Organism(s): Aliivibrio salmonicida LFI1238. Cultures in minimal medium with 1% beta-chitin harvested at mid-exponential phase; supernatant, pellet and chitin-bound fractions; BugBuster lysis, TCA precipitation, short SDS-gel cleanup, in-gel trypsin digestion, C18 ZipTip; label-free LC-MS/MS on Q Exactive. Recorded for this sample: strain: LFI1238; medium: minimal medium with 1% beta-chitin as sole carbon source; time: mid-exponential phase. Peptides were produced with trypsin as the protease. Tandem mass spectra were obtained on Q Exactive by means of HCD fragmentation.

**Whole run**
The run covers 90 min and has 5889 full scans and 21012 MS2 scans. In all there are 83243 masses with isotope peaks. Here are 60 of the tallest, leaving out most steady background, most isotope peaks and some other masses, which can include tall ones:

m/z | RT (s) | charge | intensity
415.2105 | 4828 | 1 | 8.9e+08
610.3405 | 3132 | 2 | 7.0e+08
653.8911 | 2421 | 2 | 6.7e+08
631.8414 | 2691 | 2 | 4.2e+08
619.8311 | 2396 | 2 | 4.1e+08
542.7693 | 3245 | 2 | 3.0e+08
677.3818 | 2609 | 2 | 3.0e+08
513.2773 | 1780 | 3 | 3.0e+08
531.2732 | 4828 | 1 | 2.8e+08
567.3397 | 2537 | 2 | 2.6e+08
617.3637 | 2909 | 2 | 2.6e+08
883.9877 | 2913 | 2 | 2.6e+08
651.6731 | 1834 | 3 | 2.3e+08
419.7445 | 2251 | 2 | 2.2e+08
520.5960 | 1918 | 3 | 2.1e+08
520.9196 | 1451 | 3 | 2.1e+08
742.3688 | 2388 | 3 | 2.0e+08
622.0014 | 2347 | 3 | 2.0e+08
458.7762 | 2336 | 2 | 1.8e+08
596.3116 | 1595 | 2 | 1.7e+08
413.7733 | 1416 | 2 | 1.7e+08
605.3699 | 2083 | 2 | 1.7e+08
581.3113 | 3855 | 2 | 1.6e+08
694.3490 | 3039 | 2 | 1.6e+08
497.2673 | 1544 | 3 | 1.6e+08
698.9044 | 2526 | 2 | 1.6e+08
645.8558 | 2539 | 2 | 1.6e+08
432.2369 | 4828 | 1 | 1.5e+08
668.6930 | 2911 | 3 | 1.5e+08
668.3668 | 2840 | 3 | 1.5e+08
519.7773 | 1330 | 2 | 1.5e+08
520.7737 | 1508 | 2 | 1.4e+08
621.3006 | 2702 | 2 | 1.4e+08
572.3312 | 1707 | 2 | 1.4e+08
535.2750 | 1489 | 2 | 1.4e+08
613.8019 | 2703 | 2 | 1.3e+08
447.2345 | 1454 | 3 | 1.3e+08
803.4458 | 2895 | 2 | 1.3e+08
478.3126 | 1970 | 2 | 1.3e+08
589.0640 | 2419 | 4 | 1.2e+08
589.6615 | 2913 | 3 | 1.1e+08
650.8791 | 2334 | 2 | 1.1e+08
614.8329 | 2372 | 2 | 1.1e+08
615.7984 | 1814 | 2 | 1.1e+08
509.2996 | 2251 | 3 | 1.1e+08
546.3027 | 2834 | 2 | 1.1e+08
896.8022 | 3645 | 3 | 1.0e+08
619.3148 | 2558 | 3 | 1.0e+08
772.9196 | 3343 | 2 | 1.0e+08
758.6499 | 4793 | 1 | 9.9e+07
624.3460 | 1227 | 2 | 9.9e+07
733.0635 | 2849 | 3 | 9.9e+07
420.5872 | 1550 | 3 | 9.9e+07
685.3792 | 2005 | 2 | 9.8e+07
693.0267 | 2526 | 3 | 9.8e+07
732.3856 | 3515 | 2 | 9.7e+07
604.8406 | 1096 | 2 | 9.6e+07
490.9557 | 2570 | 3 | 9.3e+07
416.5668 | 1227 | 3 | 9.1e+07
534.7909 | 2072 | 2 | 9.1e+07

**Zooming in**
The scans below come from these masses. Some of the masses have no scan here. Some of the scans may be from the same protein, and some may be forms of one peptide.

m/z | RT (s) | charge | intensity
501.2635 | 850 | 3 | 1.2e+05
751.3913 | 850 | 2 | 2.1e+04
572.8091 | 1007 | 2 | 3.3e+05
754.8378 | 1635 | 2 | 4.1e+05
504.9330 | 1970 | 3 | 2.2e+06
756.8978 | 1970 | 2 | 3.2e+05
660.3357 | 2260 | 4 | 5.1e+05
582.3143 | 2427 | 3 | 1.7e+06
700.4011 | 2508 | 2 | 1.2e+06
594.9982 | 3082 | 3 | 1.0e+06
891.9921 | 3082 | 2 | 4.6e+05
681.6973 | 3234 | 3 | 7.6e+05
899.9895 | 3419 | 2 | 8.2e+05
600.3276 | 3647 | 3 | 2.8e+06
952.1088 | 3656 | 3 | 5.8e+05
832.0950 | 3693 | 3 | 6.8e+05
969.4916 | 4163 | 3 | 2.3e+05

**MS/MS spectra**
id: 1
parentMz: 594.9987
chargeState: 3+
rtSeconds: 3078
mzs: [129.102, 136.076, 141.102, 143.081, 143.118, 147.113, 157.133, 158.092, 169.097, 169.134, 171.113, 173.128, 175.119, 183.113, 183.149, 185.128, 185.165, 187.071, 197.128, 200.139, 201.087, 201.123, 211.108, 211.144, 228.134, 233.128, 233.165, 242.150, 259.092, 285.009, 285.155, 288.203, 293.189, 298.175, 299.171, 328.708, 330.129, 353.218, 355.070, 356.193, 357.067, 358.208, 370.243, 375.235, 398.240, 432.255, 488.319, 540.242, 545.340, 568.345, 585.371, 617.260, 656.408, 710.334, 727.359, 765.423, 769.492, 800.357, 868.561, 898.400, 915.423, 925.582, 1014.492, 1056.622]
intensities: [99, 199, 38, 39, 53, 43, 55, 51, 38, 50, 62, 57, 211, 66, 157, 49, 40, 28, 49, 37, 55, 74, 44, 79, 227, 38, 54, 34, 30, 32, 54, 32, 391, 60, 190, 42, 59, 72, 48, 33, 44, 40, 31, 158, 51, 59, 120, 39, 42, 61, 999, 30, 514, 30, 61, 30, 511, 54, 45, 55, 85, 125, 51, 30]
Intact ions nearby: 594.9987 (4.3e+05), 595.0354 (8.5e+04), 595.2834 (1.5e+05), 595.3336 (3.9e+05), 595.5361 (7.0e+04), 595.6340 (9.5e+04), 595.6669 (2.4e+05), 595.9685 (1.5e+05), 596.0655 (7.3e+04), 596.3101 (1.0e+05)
Suggested sequence: LNAVAEEMGVIAPISLR
Match probability: 0.99
Alternative assignments: -
Source protein: Diaminopimelate decarboxylase (lysA, B6EP84)
Peak labels: 141.10 -> int(AP-CO), 143.12 -> int(AV-CO), 157.13 -> int(IA-CO), 158.09 -> y1-NH3, 169.10 -> int(AP), 171.11 -> int(AV), 173.13 -> int(IS-CO), 175.12 -> y1, 183.11 -> int(IS-H2O), 183.15 -> int(PI-CO), 185.13 -> int(IA), 200.14 -> a2, 201.09 -> int(AE), 201.12 -> int(IS), 211.11 -> b2-NH3, 211.14 -> int(PI), 228.13 -> b2, 242.15 -> int(AVA), 259.09 -> int(EE), 285.16 -> int(NAV), 288.20 -> y2, 293.19 -> y5(2+), 298.18 -> int(PIS), 299.17 -> b3, 328.71 -> y6(2+), 330.13 -> int(AEE), 356.19 -> int(NAVA), 358.21 -> y3-NH3, 370.24 -> a4, 375.24 -> y3, 398.24 -> b4, 488.32 -> y4, 568.35 -> y5-NH3, 585.37 -> y5, 656.41 -> y6, 710.33 -> b7-NH3, 727.36 -> b7, 769.49 -> y7, 868.56 -> y8, 898.40 -> b9-NH3, 915.42 -> b9, 925.58 -> y9, 1014.49 -> b10, 1056.62 -> y10

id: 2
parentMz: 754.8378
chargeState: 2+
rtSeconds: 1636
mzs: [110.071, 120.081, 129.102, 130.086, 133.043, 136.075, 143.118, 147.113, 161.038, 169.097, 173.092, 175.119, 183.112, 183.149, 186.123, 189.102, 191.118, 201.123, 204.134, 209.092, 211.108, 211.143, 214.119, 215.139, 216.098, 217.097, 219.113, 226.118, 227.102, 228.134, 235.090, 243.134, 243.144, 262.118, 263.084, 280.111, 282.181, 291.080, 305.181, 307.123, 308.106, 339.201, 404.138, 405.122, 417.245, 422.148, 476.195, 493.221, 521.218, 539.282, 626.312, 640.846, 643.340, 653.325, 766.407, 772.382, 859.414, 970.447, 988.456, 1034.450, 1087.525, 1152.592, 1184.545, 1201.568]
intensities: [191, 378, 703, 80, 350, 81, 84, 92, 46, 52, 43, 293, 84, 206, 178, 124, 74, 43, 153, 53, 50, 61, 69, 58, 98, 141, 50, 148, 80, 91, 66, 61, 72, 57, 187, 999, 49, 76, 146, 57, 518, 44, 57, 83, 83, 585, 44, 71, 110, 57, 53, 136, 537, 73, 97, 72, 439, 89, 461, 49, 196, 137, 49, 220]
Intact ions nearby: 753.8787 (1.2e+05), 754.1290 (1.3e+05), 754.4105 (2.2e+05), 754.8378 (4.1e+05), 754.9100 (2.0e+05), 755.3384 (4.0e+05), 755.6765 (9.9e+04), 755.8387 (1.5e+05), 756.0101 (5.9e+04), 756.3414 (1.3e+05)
Suggested sequence: C(cam)FNVESEPELER
Match probability: 0.99
Alternative assignments: -
Source protein: Diaminopimelate decarboxylase (lysA, B6EP84)
Peak labels: 120.08 -> F immonium, 133.04 -> a1, 175.12 -> y1, 186.12 -> int(NV-CO), 209.09 -> int(EP-H2O), 214.12 -> int(NV), 215.14 -> int(EL-CO), 227.10 -> int(EP), 243.13 -> int(EL), 262.12 -> int(FN), 280.11 -> a2, 308.11 -> b2, 404.14 -> b3-H2O, 405.12 -> b3-NH3, 417.25 -> y3, 422.15 -> b3, 493.22 -> a4, 521.22 -> b4, 626.31 -> y5-NH3, 643.34 -> y5, 772.38 -> y6, 859.41 -> y7, 970.45 -> y8-H2O, 988.46 -> y8, 1087.53 -> y9, 1184.55 -> y10-NH3, 1201.57 -> y10
Apparently also in the isolation window: LNKGDTILNSFTGK (2+, m/z 754.41): 147.11 -> y1, 204.13 -> y2, 228.13 -> b2, 305.18 -> y3, 539.28 -> y5, 653.33 -> y6, 766.41 -> y7, 1152.59 -> y11

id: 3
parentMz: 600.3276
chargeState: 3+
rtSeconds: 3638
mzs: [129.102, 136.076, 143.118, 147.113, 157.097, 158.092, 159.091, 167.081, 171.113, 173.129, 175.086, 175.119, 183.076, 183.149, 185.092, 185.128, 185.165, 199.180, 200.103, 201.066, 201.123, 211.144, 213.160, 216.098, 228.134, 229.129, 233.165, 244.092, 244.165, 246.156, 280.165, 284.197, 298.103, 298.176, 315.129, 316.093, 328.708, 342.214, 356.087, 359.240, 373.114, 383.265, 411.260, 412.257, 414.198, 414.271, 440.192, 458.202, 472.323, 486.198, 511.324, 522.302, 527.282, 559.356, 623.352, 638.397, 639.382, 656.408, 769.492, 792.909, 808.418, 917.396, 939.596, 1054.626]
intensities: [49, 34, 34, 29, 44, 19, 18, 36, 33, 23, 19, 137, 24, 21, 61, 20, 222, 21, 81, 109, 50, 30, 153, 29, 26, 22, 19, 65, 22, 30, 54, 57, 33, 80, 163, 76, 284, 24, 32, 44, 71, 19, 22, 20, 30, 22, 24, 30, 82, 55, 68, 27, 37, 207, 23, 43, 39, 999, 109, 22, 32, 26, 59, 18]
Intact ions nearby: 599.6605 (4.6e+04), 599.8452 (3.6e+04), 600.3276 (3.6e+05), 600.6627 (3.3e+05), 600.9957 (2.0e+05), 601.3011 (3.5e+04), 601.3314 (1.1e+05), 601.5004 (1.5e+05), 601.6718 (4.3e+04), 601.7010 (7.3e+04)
Compared with scan 1, this peptide measures about 15.99 Da heavier. The peaks in common include that scan's b2, y1, y6, y6(2+) and y7.
Suggested sequence: LNAVAEEM(ox)GVIAPISLR
Match probability: 0.60
Alternative assignments: LNAVAEEM(ox)GVIPAISLR (0.20)
Source protein: Diaminopimelate decarboxylase (lysA, B6EP84), if the peptide is right
Peak labels, assuming the first: 158.09 -> y1-NH3, 175.12 -> y1, 228.13 -> b2, 280.17 -> int(PIS-H2O), 284.20 -> int(VIA), 298.18 -> int(PIS), 328.71 -> y6(2+), 411.26 -> int(PISL), 638.40 -> y6-H2O, 639.38 -> y6-NH3, 656.41 -> y6, 769.49 -> y7

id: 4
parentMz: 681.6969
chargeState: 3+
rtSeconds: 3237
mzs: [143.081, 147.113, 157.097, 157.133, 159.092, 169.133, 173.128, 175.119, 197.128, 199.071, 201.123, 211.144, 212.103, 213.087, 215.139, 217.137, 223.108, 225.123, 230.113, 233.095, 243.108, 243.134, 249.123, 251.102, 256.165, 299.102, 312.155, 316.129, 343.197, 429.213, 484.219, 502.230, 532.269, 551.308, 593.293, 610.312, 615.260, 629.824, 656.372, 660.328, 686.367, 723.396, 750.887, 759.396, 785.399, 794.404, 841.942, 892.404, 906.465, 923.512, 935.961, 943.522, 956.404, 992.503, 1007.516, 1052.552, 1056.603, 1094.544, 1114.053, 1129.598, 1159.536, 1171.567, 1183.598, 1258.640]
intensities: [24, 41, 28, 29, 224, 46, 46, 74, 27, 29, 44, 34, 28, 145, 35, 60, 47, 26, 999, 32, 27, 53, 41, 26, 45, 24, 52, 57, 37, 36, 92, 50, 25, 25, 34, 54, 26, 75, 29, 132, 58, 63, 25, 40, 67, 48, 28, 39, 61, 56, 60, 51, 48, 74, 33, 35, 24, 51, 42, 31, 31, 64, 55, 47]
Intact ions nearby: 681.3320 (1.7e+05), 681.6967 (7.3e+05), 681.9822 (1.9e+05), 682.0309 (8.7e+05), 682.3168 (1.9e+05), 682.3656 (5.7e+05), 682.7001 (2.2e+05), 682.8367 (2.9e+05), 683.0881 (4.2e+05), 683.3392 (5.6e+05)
Suggested sequence: KREELSSLWELESILPN
Match probability: 0.99
Alternative assignments: -
Source protein: Diaminopimelate decarboxylase (lysA, B6EP84)
Peak labels: 159.09 -> W immonium, 173.13 -> int(LS-CO), 201.12 -> int(LS), 211.14 -> int(LP), 212.10 -> y2-H2O, 213.09 -> y2-NH3, 215.14 -> int(EL-CO), 225.12 -> int(EL-H2O), 230.11 -> y2, 243.13 -> int(EL), 316.13 -> int(WE), 343.20 -> y3, 429.21 -> int(LWE), 629.82 -> b10(2+), 656.37 -> b5, 686.37 -> b11(2+), 750.89 -> b12(2+), 785.40 -> b13-H2O(2+), 794.40 -> b13(2+), 841.94 -> b14-H2O(2+), 943.52 -> b8, 1129.60 -> b9, 1258.64 -> b10

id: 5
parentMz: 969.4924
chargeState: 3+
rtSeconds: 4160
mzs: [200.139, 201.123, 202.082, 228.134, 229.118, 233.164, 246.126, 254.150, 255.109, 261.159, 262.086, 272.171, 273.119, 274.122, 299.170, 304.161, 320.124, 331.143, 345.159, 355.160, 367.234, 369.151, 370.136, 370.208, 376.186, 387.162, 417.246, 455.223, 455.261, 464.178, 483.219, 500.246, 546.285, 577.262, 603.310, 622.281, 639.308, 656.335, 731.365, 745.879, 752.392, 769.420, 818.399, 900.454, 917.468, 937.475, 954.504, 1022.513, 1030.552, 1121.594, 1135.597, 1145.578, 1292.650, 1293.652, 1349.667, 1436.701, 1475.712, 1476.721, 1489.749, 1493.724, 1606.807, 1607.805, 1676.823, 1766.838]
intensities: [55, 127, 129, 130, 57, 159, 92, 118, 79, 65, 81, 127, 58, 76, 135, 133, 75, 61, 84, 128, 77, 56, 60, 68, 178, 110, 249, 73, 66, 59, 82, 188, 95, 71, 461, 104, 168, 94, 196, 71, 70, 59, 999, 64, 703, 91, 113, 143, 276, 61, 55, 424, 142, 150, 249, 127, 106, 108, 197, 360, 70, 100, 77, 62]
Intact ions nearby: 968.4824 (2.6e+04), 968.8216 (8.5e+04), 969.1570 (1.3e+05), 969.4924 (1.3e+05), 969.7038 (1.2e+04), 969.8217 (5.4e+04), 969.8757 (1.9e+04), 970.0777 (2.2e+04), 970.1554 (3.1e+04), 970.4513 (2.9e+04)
Suggested sequence: ANSNIGVLNALAC(cam)LGSGFDIVSQGELER as its M+2 isotope
Match probability: 0.99
Alternative assignments: -
Source protein: Diaminopimelate decarboxylase (lysA, B6EP84)
Peak labels: 200.14 -> int(NI-CO), 201.12 -> int(DI-CO), 202.08 -> int(NS), 228.13 -> int(NI), 229.12 -> int(DI), 246.13 -> int(C(cam)L-CO), 255.11 -> b3-H2O, 273.12 -> b3, 274.12 -> int(C(cam)L), 299.17 -> int(LNA), 304.16 -> y2, 320.12 -> int(GFD), 331.14 -> int(C(cam)LG), 345.16 -> int(LAC(cam)), 369.15 -> b4-H2O, 370.14 -> b4-NH3, 370.21 -> int(NALA), 376.19 -> int(FDI), 387.16 -> b4, 417.25 -> y3, 483.22 -> b5-NH3, 500.25 -> b5, 546.29 -> y4, 603.31 -> y5, 639.31 -> b7-NH3, 656.34 -> b7, 731.37 -> y6, 752.39 -> b8-NH3, 769.42 -> b8, 818.40 -> y7, 917.47 -> y8, 937.48 -> b10-NH3, 954.50 -> b10, 1030.55 -> y9, 1121.59 -> b12-NH3, 1145.58 -> y10, 1292.65 -> y11, 1293.65 -> y11 13C, 1349.67 -> y12, 1436.70 -> y13, 1475.71 -> y14-H2O, 1476.72 -> y14-H2O 13C, 1493.72 -> y14, 1606.81 -> y15, 1607.81 -> y15 13C, 1766.84 -> y16

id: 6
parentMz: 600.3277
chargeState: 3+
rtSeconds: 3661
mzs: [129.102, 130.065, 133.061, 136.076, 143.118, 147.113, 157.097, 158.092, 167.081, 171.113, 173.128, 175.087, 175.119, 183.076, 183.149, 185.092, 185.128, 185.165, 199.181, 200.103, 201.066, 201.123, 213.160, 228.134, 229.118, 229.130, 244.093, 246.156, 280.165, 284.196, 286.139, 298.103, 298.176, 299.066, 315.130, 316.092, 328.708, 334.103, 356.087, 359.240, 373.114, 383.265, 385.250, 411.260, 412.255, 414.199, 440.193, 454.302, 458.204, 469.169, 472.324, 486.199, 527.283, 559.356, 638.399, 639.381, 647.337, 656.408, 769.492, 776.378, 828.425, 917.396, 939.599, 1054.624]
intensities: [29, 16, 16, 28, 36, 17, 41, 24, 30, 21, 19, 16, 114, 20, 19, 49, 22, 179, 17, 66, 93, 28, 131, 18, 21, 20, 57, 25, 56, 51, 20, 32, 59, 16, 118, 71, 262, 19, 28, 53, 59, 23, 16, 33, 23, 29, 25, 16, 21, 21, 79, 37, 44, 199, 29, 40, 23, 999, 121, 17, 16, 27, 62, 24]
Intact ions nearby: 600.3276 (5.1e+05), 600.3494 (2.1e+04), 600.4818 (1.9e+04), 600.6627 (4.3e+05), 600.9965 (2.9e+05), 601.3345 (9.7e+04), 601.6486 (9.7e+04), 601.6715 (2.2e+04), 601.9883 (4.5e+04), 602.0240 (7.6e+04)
Suggested sequence: LNAVAEEM(ox)GVIAPISLR
Match probability: 0.50
Alternative assignments: LNAVAEEM(ox)GVIPAISLR (0.30)
Source protein: Diaminopimelate decarboxylase (lysA, B6EP84), if the peptide is right
Peak labels, assuming the first: 129.10 -> int(GV-CO), 143.12 -> int(AV-CO), 157.10 -> int(GV), 158.09 -> y1-NH3, 171.11 -> int(AV), 173.13 -> int(IS-CO), 175.12 -> y1, 185.13 -> int(IA), 185.17 -> int(VI-CO), 201.12 -> int(IS), 213.16 -> int(VI), 228.13 -> b2, 280.17 -> int(PIS-H2O), 284.20 -> int(VIA), 298.18 -> int(PIS), 328.71 -> y6(2+), 385.25 -> y7(2+), 411.26 -> int(PISL), 638.40 -> y6-H2O, 639.38 -> y6-NH3, 656.41 -> y6, 769.49 -> y7

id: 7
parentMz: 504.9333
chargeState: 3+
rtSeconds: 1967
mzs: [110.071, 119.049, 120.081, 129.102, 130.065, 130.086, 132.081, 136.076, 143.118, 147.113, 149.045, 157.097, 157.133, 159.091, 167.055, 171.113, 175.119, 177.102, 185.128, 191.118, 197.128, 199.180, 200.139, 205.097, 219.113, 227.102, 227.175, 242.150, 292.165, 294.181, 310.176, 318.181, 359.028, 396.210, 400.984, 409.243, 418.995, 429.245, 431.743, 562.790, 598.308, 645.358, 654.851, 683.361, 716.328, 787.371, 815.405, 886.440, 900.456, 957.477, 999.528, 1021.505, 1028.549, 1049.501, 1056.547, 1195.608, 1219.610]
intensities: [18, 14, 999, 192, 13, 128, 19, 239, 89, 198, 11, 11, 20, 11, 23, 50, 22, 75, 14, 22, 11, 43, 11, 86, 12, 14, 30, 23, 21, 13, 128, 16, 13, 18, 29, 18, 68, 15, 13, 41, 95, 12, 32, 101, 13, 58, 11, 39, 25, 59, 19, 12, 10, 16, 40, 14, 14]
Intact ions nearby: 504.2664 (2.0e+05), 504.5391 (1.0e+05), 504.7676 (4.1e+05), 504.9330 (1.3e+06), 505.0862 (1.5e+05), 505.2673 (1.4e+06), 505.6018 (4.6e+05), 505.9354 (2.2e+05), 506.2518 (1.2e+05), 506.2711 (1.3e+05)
Suggested sequence: FGIAFDRAPEVYK
Match probability: 0.99
Alternative assignments: -
Source protein: Diaminopimelate decarboxylase (lysA, B6EP84)
Peak labels: 120.08 -> F immonium, 129.10 -> y1-H2O, 130.09 -> y1-NH3, 136.08 -> Y immonium, 143.12 -> int(GI-CO), 147.11 -> y1, 157.13 -> int(IA-CO), 171.11 -> int(GI), 177.10 -> a2, 185.13 -> int(IA), 191.12 -> int(AF-CO), 205.10 -> b2, 219.11 -> int(AF), 227.10 -> int(PE), 242.15 -> int(GIA), 292.17 -> y2-H2O, 310.18 -> y2, 318.18 -> b3, 409.24 -> y3, 431.74 -> y7(2+), 562.79 -> y9(2+), 598.31 -> y10(2+), 654.85 -> y11(2+), 683.36 -> y12(2+), 1195.61 -> y10

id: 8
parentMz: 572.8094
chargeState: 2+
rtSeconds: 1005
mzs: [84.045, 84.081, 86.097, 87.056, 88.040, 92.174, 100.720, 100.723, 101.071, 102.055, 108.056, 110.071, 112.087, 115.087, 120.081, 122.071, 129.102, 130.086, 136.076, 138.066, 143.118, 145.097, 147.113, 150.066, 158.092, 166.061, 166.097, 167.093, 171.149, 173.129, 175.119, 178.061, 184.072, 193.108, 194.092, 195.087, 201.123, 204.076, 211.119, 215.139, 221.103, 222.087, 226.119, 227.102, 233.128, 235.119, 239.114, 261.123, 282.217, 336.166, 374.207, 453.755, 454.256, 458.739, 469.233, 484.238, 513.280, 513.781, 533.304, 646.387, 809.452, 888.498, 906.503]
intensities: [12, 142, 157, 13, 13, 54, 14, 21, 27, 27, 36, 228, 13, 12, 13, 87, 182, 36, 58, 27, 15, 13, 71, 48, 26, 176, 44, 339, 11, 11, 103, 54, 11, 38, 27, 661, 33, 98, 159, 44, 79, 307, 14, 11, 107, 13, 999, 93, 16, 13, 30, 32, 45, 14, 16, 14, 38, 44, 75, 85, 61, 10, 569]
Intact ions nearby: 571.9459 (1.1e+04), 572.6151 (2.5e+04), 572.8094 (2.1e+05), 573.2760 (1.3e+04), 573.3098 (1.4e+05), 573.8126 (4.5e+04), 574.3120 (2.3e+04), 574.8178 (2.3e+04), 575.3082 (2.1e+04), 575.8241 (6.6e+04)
Suggested sequence: THPYISTGLR
Match probability: 0.99
Alternative assignments: -
Source protein: Diaminopimelate decarboxylase (lysA, B6EP84)
Peak labels: 86.10 -> L/I immonium, 110.07 -> H immonium, 112.09 -> R-NH3 immonium, 136.08 -> Y immonium, 158.09 -> y1-NH3, 173.13 -> int(IS-CO), 175.12 -> y1, 201.12 -> int(IS), 211.12 -> a2, 221.10 -> b2-H2O, 233.13 -> int(PY-CO), 235.12 -> int(HP), 239.11 -> b2, 261.12 -> int(PY), 336.17 -> b3, 374.21 -> int(PYI), 453.76 -> y8(2+), 513.28 -> y9-H2O(2+), 513.78 -> y9-H2O(2+) 13C, 533.30 -> y5, 646.39 -> y6, 809.45 -> y7, 888.50 -> y8-H2O, 906.50 -> y8

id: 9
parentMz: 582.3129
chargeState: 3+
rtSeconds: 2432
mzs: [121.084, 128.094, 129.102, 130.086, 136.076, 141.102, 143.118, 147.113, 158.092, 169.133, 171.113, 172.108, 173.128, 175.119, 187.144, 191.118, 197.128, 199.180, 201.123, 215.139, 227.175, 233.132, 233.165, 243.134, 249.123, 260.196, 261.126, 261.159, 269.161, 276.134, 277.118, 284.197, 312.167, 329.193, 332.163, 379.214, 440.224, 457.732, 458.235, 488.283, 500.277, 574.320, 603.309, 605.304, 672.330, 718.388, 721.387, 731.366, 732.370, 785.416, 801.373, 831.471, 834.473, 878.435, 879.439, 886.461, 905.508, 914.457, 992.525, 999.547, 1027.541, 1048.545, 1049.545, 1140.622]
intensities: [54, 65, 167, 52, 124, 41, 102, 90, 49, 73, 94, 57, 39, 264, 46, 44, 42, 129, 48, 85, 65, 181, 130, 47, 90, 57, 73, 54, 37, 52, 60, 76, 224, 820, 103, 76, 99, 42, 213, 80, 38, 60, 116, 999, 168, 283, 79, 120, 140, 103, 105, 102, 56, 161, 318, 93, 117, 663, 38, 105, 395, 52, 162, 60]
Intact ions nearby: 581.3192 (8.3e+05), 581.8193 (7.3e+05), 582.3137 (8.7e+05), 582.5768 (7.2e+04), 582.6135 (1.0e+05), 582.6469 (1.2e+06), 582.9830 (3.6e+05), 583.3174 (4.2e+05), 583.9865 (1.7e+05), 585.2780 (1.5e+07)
Suggested sequence: LTGREDLELIFEPGR
Match probability: 0.99
Alternative assignments: -
Source protein: Diaminopimelate decarboxylase (lysA, B6EP84)
Peak labels: 158.09 -> y1-NH3, 175.12 -> y1, 187.14 -> a2, 197.13 -> b2-H2O, 199.18 -> int(LI-CO), 215.14 -> b2, 227.18 -> int(LI), 233.17 -> int(IF-CO), 243.13 -> int(LE), 249.12 -> int(FE-CO), 261.16 -> int(IF), 277.12 -> int(FE), 312.17 -> y3-NH3, 329.19 -> y3, 440.22 -> y4-H2O, 457.73 -> b8(2+), 458.24 -> y4, 605.30 -> y5, 672.33 -> b6, 718.39 -> y6, 785.42 -> b7, 831.47 -> y7, 886.46 -> a8, 914.46 -> b8, 999.55 -> a9, 1027.54 -> b9, 1140.62 -> b10
Apparently also in the isolation window: IGIFQDLAER (2+, m/z 581.32): 171.11 -> b2, 284.20 -> b3, 488.28 -> y4, 603.31 -> y5, 731.37 -> y6, 878.44 -> y7, 1048.55 -> y9

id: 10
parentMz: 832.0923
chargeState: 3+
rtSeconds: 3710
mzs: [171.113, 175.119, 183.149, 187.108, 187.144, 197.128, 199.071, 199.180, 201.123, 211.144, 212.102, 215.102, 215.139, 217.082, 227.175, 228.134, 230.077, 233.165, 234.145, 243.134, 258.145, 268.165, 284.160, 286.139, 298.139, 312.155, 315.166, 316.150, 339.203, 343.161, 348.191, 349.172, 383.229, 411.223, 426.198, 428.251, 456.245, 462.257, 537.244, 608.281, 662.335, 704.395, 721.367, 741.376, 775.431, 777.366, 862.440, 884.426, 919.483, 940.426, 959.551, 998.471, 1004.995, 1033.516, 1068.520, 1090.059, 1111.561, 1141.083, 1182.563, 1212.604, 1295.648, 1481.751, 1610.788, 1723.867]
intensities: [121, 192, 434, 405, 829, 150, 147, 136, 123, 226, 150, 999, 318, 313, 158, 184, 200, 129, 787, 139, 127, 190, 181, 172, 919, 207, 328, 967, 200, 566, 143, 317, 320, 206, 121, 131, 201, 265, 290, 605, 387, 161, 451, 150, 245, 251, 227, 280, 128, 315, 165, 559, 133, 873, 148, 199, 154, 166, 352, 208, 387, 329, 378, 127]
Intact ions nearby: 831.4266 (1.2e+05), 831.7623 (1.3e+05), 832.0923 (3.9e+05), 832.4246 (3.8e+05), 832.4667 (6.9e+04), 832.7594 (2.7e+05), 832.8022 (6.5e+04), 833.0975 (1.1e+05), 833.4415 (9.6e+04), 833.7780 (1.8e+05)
Suggested sequence: VDTLGGDIIESVLNKYDAELDSK
Match probability: 0.99
Alternative assignments: -
Source protein: Membrane protein insertase YidC (yidC, B6EP40)
Peak labels: 171.11 -> int(LG), 187.11 -> a2, 187.14 -> int(TL-CO), 197.13 -> int(TL-H2O), 199.07 -> int(DT-H2O), 199.18 -> int(II-CO), 215.10 -> b2, 215.14 -> int(TL), 217.08 -> int(DT), 227.18 -> int(II), 228.13 -> int(LN), 230.08 -> int(GGD), 234.15 -> y2, 243.13 -> int(IE), 286.14 -> int(GDI), 298.14 -> b3-H2O, 316.15 -> b3, 343.16 -> int(LGGD), 349.17 -> y3, 411.22 -> b4-H2O, 462.26 -> y4, 662.34 -> y6, 741.38 -> y13(2+), 777.37 -> y7, 862.44 -> y15(2+), 940.43 -> y8, 1033.52 -> y19(2+), 1068.52 -> y9, 1090.06 -> y20(2+), 1182.56 -> y10, 1295.65 -> y11, 1481.75 -> y13, 1610.79 -> y14, 1723.87 -> y15
Apparently also in the isolation window: WASNALELGPGLATLNYLATTC(cam)R (3+, m/z 831.43): 175.12 -> y1, 537.24 -> y4, 608.28 -> y5, 721.37 -> y6, 884.43 -> y7, 998.47 -> y8, 1111.56 -> y9, 1212.60 -> y10

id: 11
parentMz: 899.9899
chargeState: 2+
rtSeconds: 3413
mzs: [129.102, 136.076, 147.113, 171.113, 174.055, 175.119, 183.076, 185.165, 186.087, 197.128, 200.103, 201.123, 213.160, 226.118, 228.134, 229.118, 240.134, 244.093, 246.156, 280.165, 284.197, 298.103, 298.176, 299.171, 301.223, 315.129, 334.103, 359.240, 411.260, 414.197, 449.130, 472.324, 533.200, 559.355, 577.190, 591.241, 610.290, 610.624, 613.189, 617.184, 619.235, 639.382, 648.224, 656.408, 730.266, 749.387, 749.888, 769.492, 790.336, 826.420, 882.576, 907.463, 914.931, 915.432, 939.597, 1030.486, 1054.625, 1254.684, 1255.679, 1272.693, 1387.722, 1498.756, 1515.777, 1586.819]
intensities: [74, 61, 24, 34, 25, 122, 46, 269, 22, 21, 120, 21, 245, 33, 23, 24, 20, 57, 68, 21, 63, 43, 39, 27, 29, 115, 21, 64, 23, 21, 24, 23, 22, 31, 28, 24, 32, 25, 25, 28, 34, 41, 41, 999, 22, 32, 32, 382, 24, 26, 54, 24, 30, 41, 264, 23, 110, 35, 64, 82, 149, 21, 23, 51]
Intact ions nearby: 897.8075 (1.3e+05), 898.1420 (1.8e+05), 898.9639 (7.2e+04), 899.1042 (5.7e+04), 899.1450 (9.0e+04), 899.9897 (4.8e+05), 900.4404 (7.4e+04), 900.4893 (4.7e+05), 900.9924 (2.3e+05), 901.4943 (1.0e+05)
Compared with scan 1, this peptide measures about 15.99 Da heavier. The peaks in common include scan 1's b2, b3, y1, y6 and y7. Shifted by that mass: scan 1's b10 to 1030.49.
Suggested sequence: LNAVAEEM(ox)GVIAPISLR
Match probability: 0.65
Alternative assignments: LNAVEAEM(ox)GVIAPISLR (0.20); LNAVAEEM(ox)GVIPAISLR (0.05)
Source protein: Diaminopimelate decarboxylase (lysA, B6EP84), if the peptide is right
Peak labels, assuming the first: 175.12 -> y1, 228.13 -> b2, 280.17 -> int(PIS-H2O), 284.20 -> int(VIA), 298.18 -> int(PIS), 299.17 -> b3, 411.26 -> int(PISL), 639.38 -> y6-NH3, 656.41 -> y6, 769.49 -> y7, 1030.49 -> b10

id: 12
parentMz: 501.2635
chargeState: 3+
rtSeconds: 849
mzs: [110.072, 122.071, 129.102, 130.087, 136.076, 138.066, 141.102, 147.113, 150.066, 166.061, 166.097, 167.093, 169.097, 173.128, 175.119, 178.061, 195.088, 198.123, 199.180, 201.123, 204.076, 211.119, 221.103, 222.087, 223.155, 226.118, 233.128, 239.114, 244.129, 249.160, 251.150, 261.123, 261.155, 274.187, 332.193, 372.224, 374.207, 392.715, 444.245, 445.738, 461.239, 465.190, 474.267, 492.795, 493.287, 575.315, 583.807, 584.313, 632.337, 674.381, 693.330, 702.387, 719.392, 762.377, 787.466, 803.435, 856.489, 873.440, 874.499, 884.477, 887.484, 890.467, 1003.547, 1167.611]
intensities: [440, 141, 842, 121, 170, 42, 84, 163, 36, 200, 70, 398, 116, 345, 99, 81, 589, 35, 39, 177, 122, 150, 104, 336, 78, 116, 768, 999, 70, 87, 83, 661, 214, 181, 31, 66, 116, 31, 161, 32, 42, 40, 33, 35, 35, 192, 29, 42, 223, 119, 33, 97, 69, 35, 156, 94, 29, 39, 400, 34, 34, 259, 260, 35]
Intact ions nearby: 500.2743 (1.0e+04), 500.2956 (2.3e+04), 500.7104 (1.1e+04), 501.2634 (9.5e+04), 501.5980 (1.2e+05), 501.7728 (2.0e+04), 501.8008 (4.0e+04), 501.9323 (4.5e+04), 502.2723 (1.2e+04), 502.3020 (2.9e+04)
Against scan 8, the neutral mass is about 357.16 Da heavier. Shared peaks include that scan's b2. Moved by the same mass, divided by the ion's charge: scan 8's y5 to 890.47 (y8 here), y6 to 1003.55 (y9 here), y8(2+) to 632.34 (y11(2+) here).
Suggested sequence: THPYISTGLRDNK
Match probability: 0.99
Alternative assignments: -
Source protein: Diaminopimelate decarboxylase (lysA, B6EP84)
Peak labels: 110.07 -> H immonium, 129.10 -> y1-H2O, 130.09 -> y1-NH3, 136.08 -> Y immonium, 147.11 -> y1, 211.12 -> a2, 221.10 -> b2-H2O, 239.11 -> b2, 244.13 -> y2-NH3, 261.16 -> y2, 374.21 -> int(PYI), 445.74 -> y8(2+), 461.24 -> int(PYIS), 583.81 -> y10(2+), 584.31 -> y10(2+) 13C, 632.34 -> y11(2+), 702.39 -> y6, 803.44 -> y7, 873.44 -> y8-NH3, 890.47 -> y8, 1003.55 -> y9
Apparently also in the isolation window: KSLVTAEVR (2+, m/z 501.80): 175.12 -> y1, 274.19 -> y2, 474.27 -> y4, 575.32 -> y5, 674.38 -> y6, 787.47 -> y7, 874.50 -> y8

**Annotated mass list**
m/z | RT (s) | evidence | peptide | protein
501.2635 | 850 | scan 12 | THPYISTGLRDNK | lysA
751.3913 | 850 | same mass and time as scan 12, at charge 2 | THPYISTGLRDNK | lysA
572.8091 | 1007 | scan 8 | THPYISTGLR | lysA
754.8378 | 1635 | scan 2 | C(cam)FNVESEPELER | lysA
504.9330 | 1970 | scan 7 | FGIAFDRAPEVYK | lysA
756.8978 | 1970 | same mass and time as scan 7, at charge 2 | FGIAFDRAPEVYK | lysA
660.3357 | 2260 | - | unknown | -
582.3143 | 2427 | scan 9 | LTGREDLELIFEPGR | lysA
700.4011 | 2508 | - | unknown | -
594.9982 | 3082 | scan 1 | LNAVAEEMGVIAPISLR | lysA
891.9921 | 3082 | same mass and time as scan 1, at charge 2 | LNAVAEEMGVIAPISLR | lysA
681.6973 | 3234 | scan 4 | KREELSSLWELESILPN | lysA
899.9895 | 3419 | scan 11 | LNAVAEEM(ox)GVIAPISLR (uncertain) | lysA, if the peptide is right
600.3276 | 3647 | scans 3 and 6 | LNAVAEEM(ox)GVIAPISLR (uncertain) | lysA, if the peptide is right
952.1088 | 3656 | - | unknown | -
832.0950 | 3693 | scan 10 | VDTLGGDIIESVLNKYDAELDSK | yidC
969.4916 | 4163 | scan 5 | ANSNIGVLNALAC(cam)LGSGFDIVSQGELER as its M+2 isotope | lysA

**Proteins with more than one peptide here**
- Scans 1, 2, 4, 5, 7, 8, 9 and 12: 8 peptides of Diaminopimelate decarboxylase (lysA, B6EP84). These scans cover residues 62-89, 122-150, 159-184, 264-278 and 401-417 of its 417 residues. Scans 3, 6 and 11 may belong here too.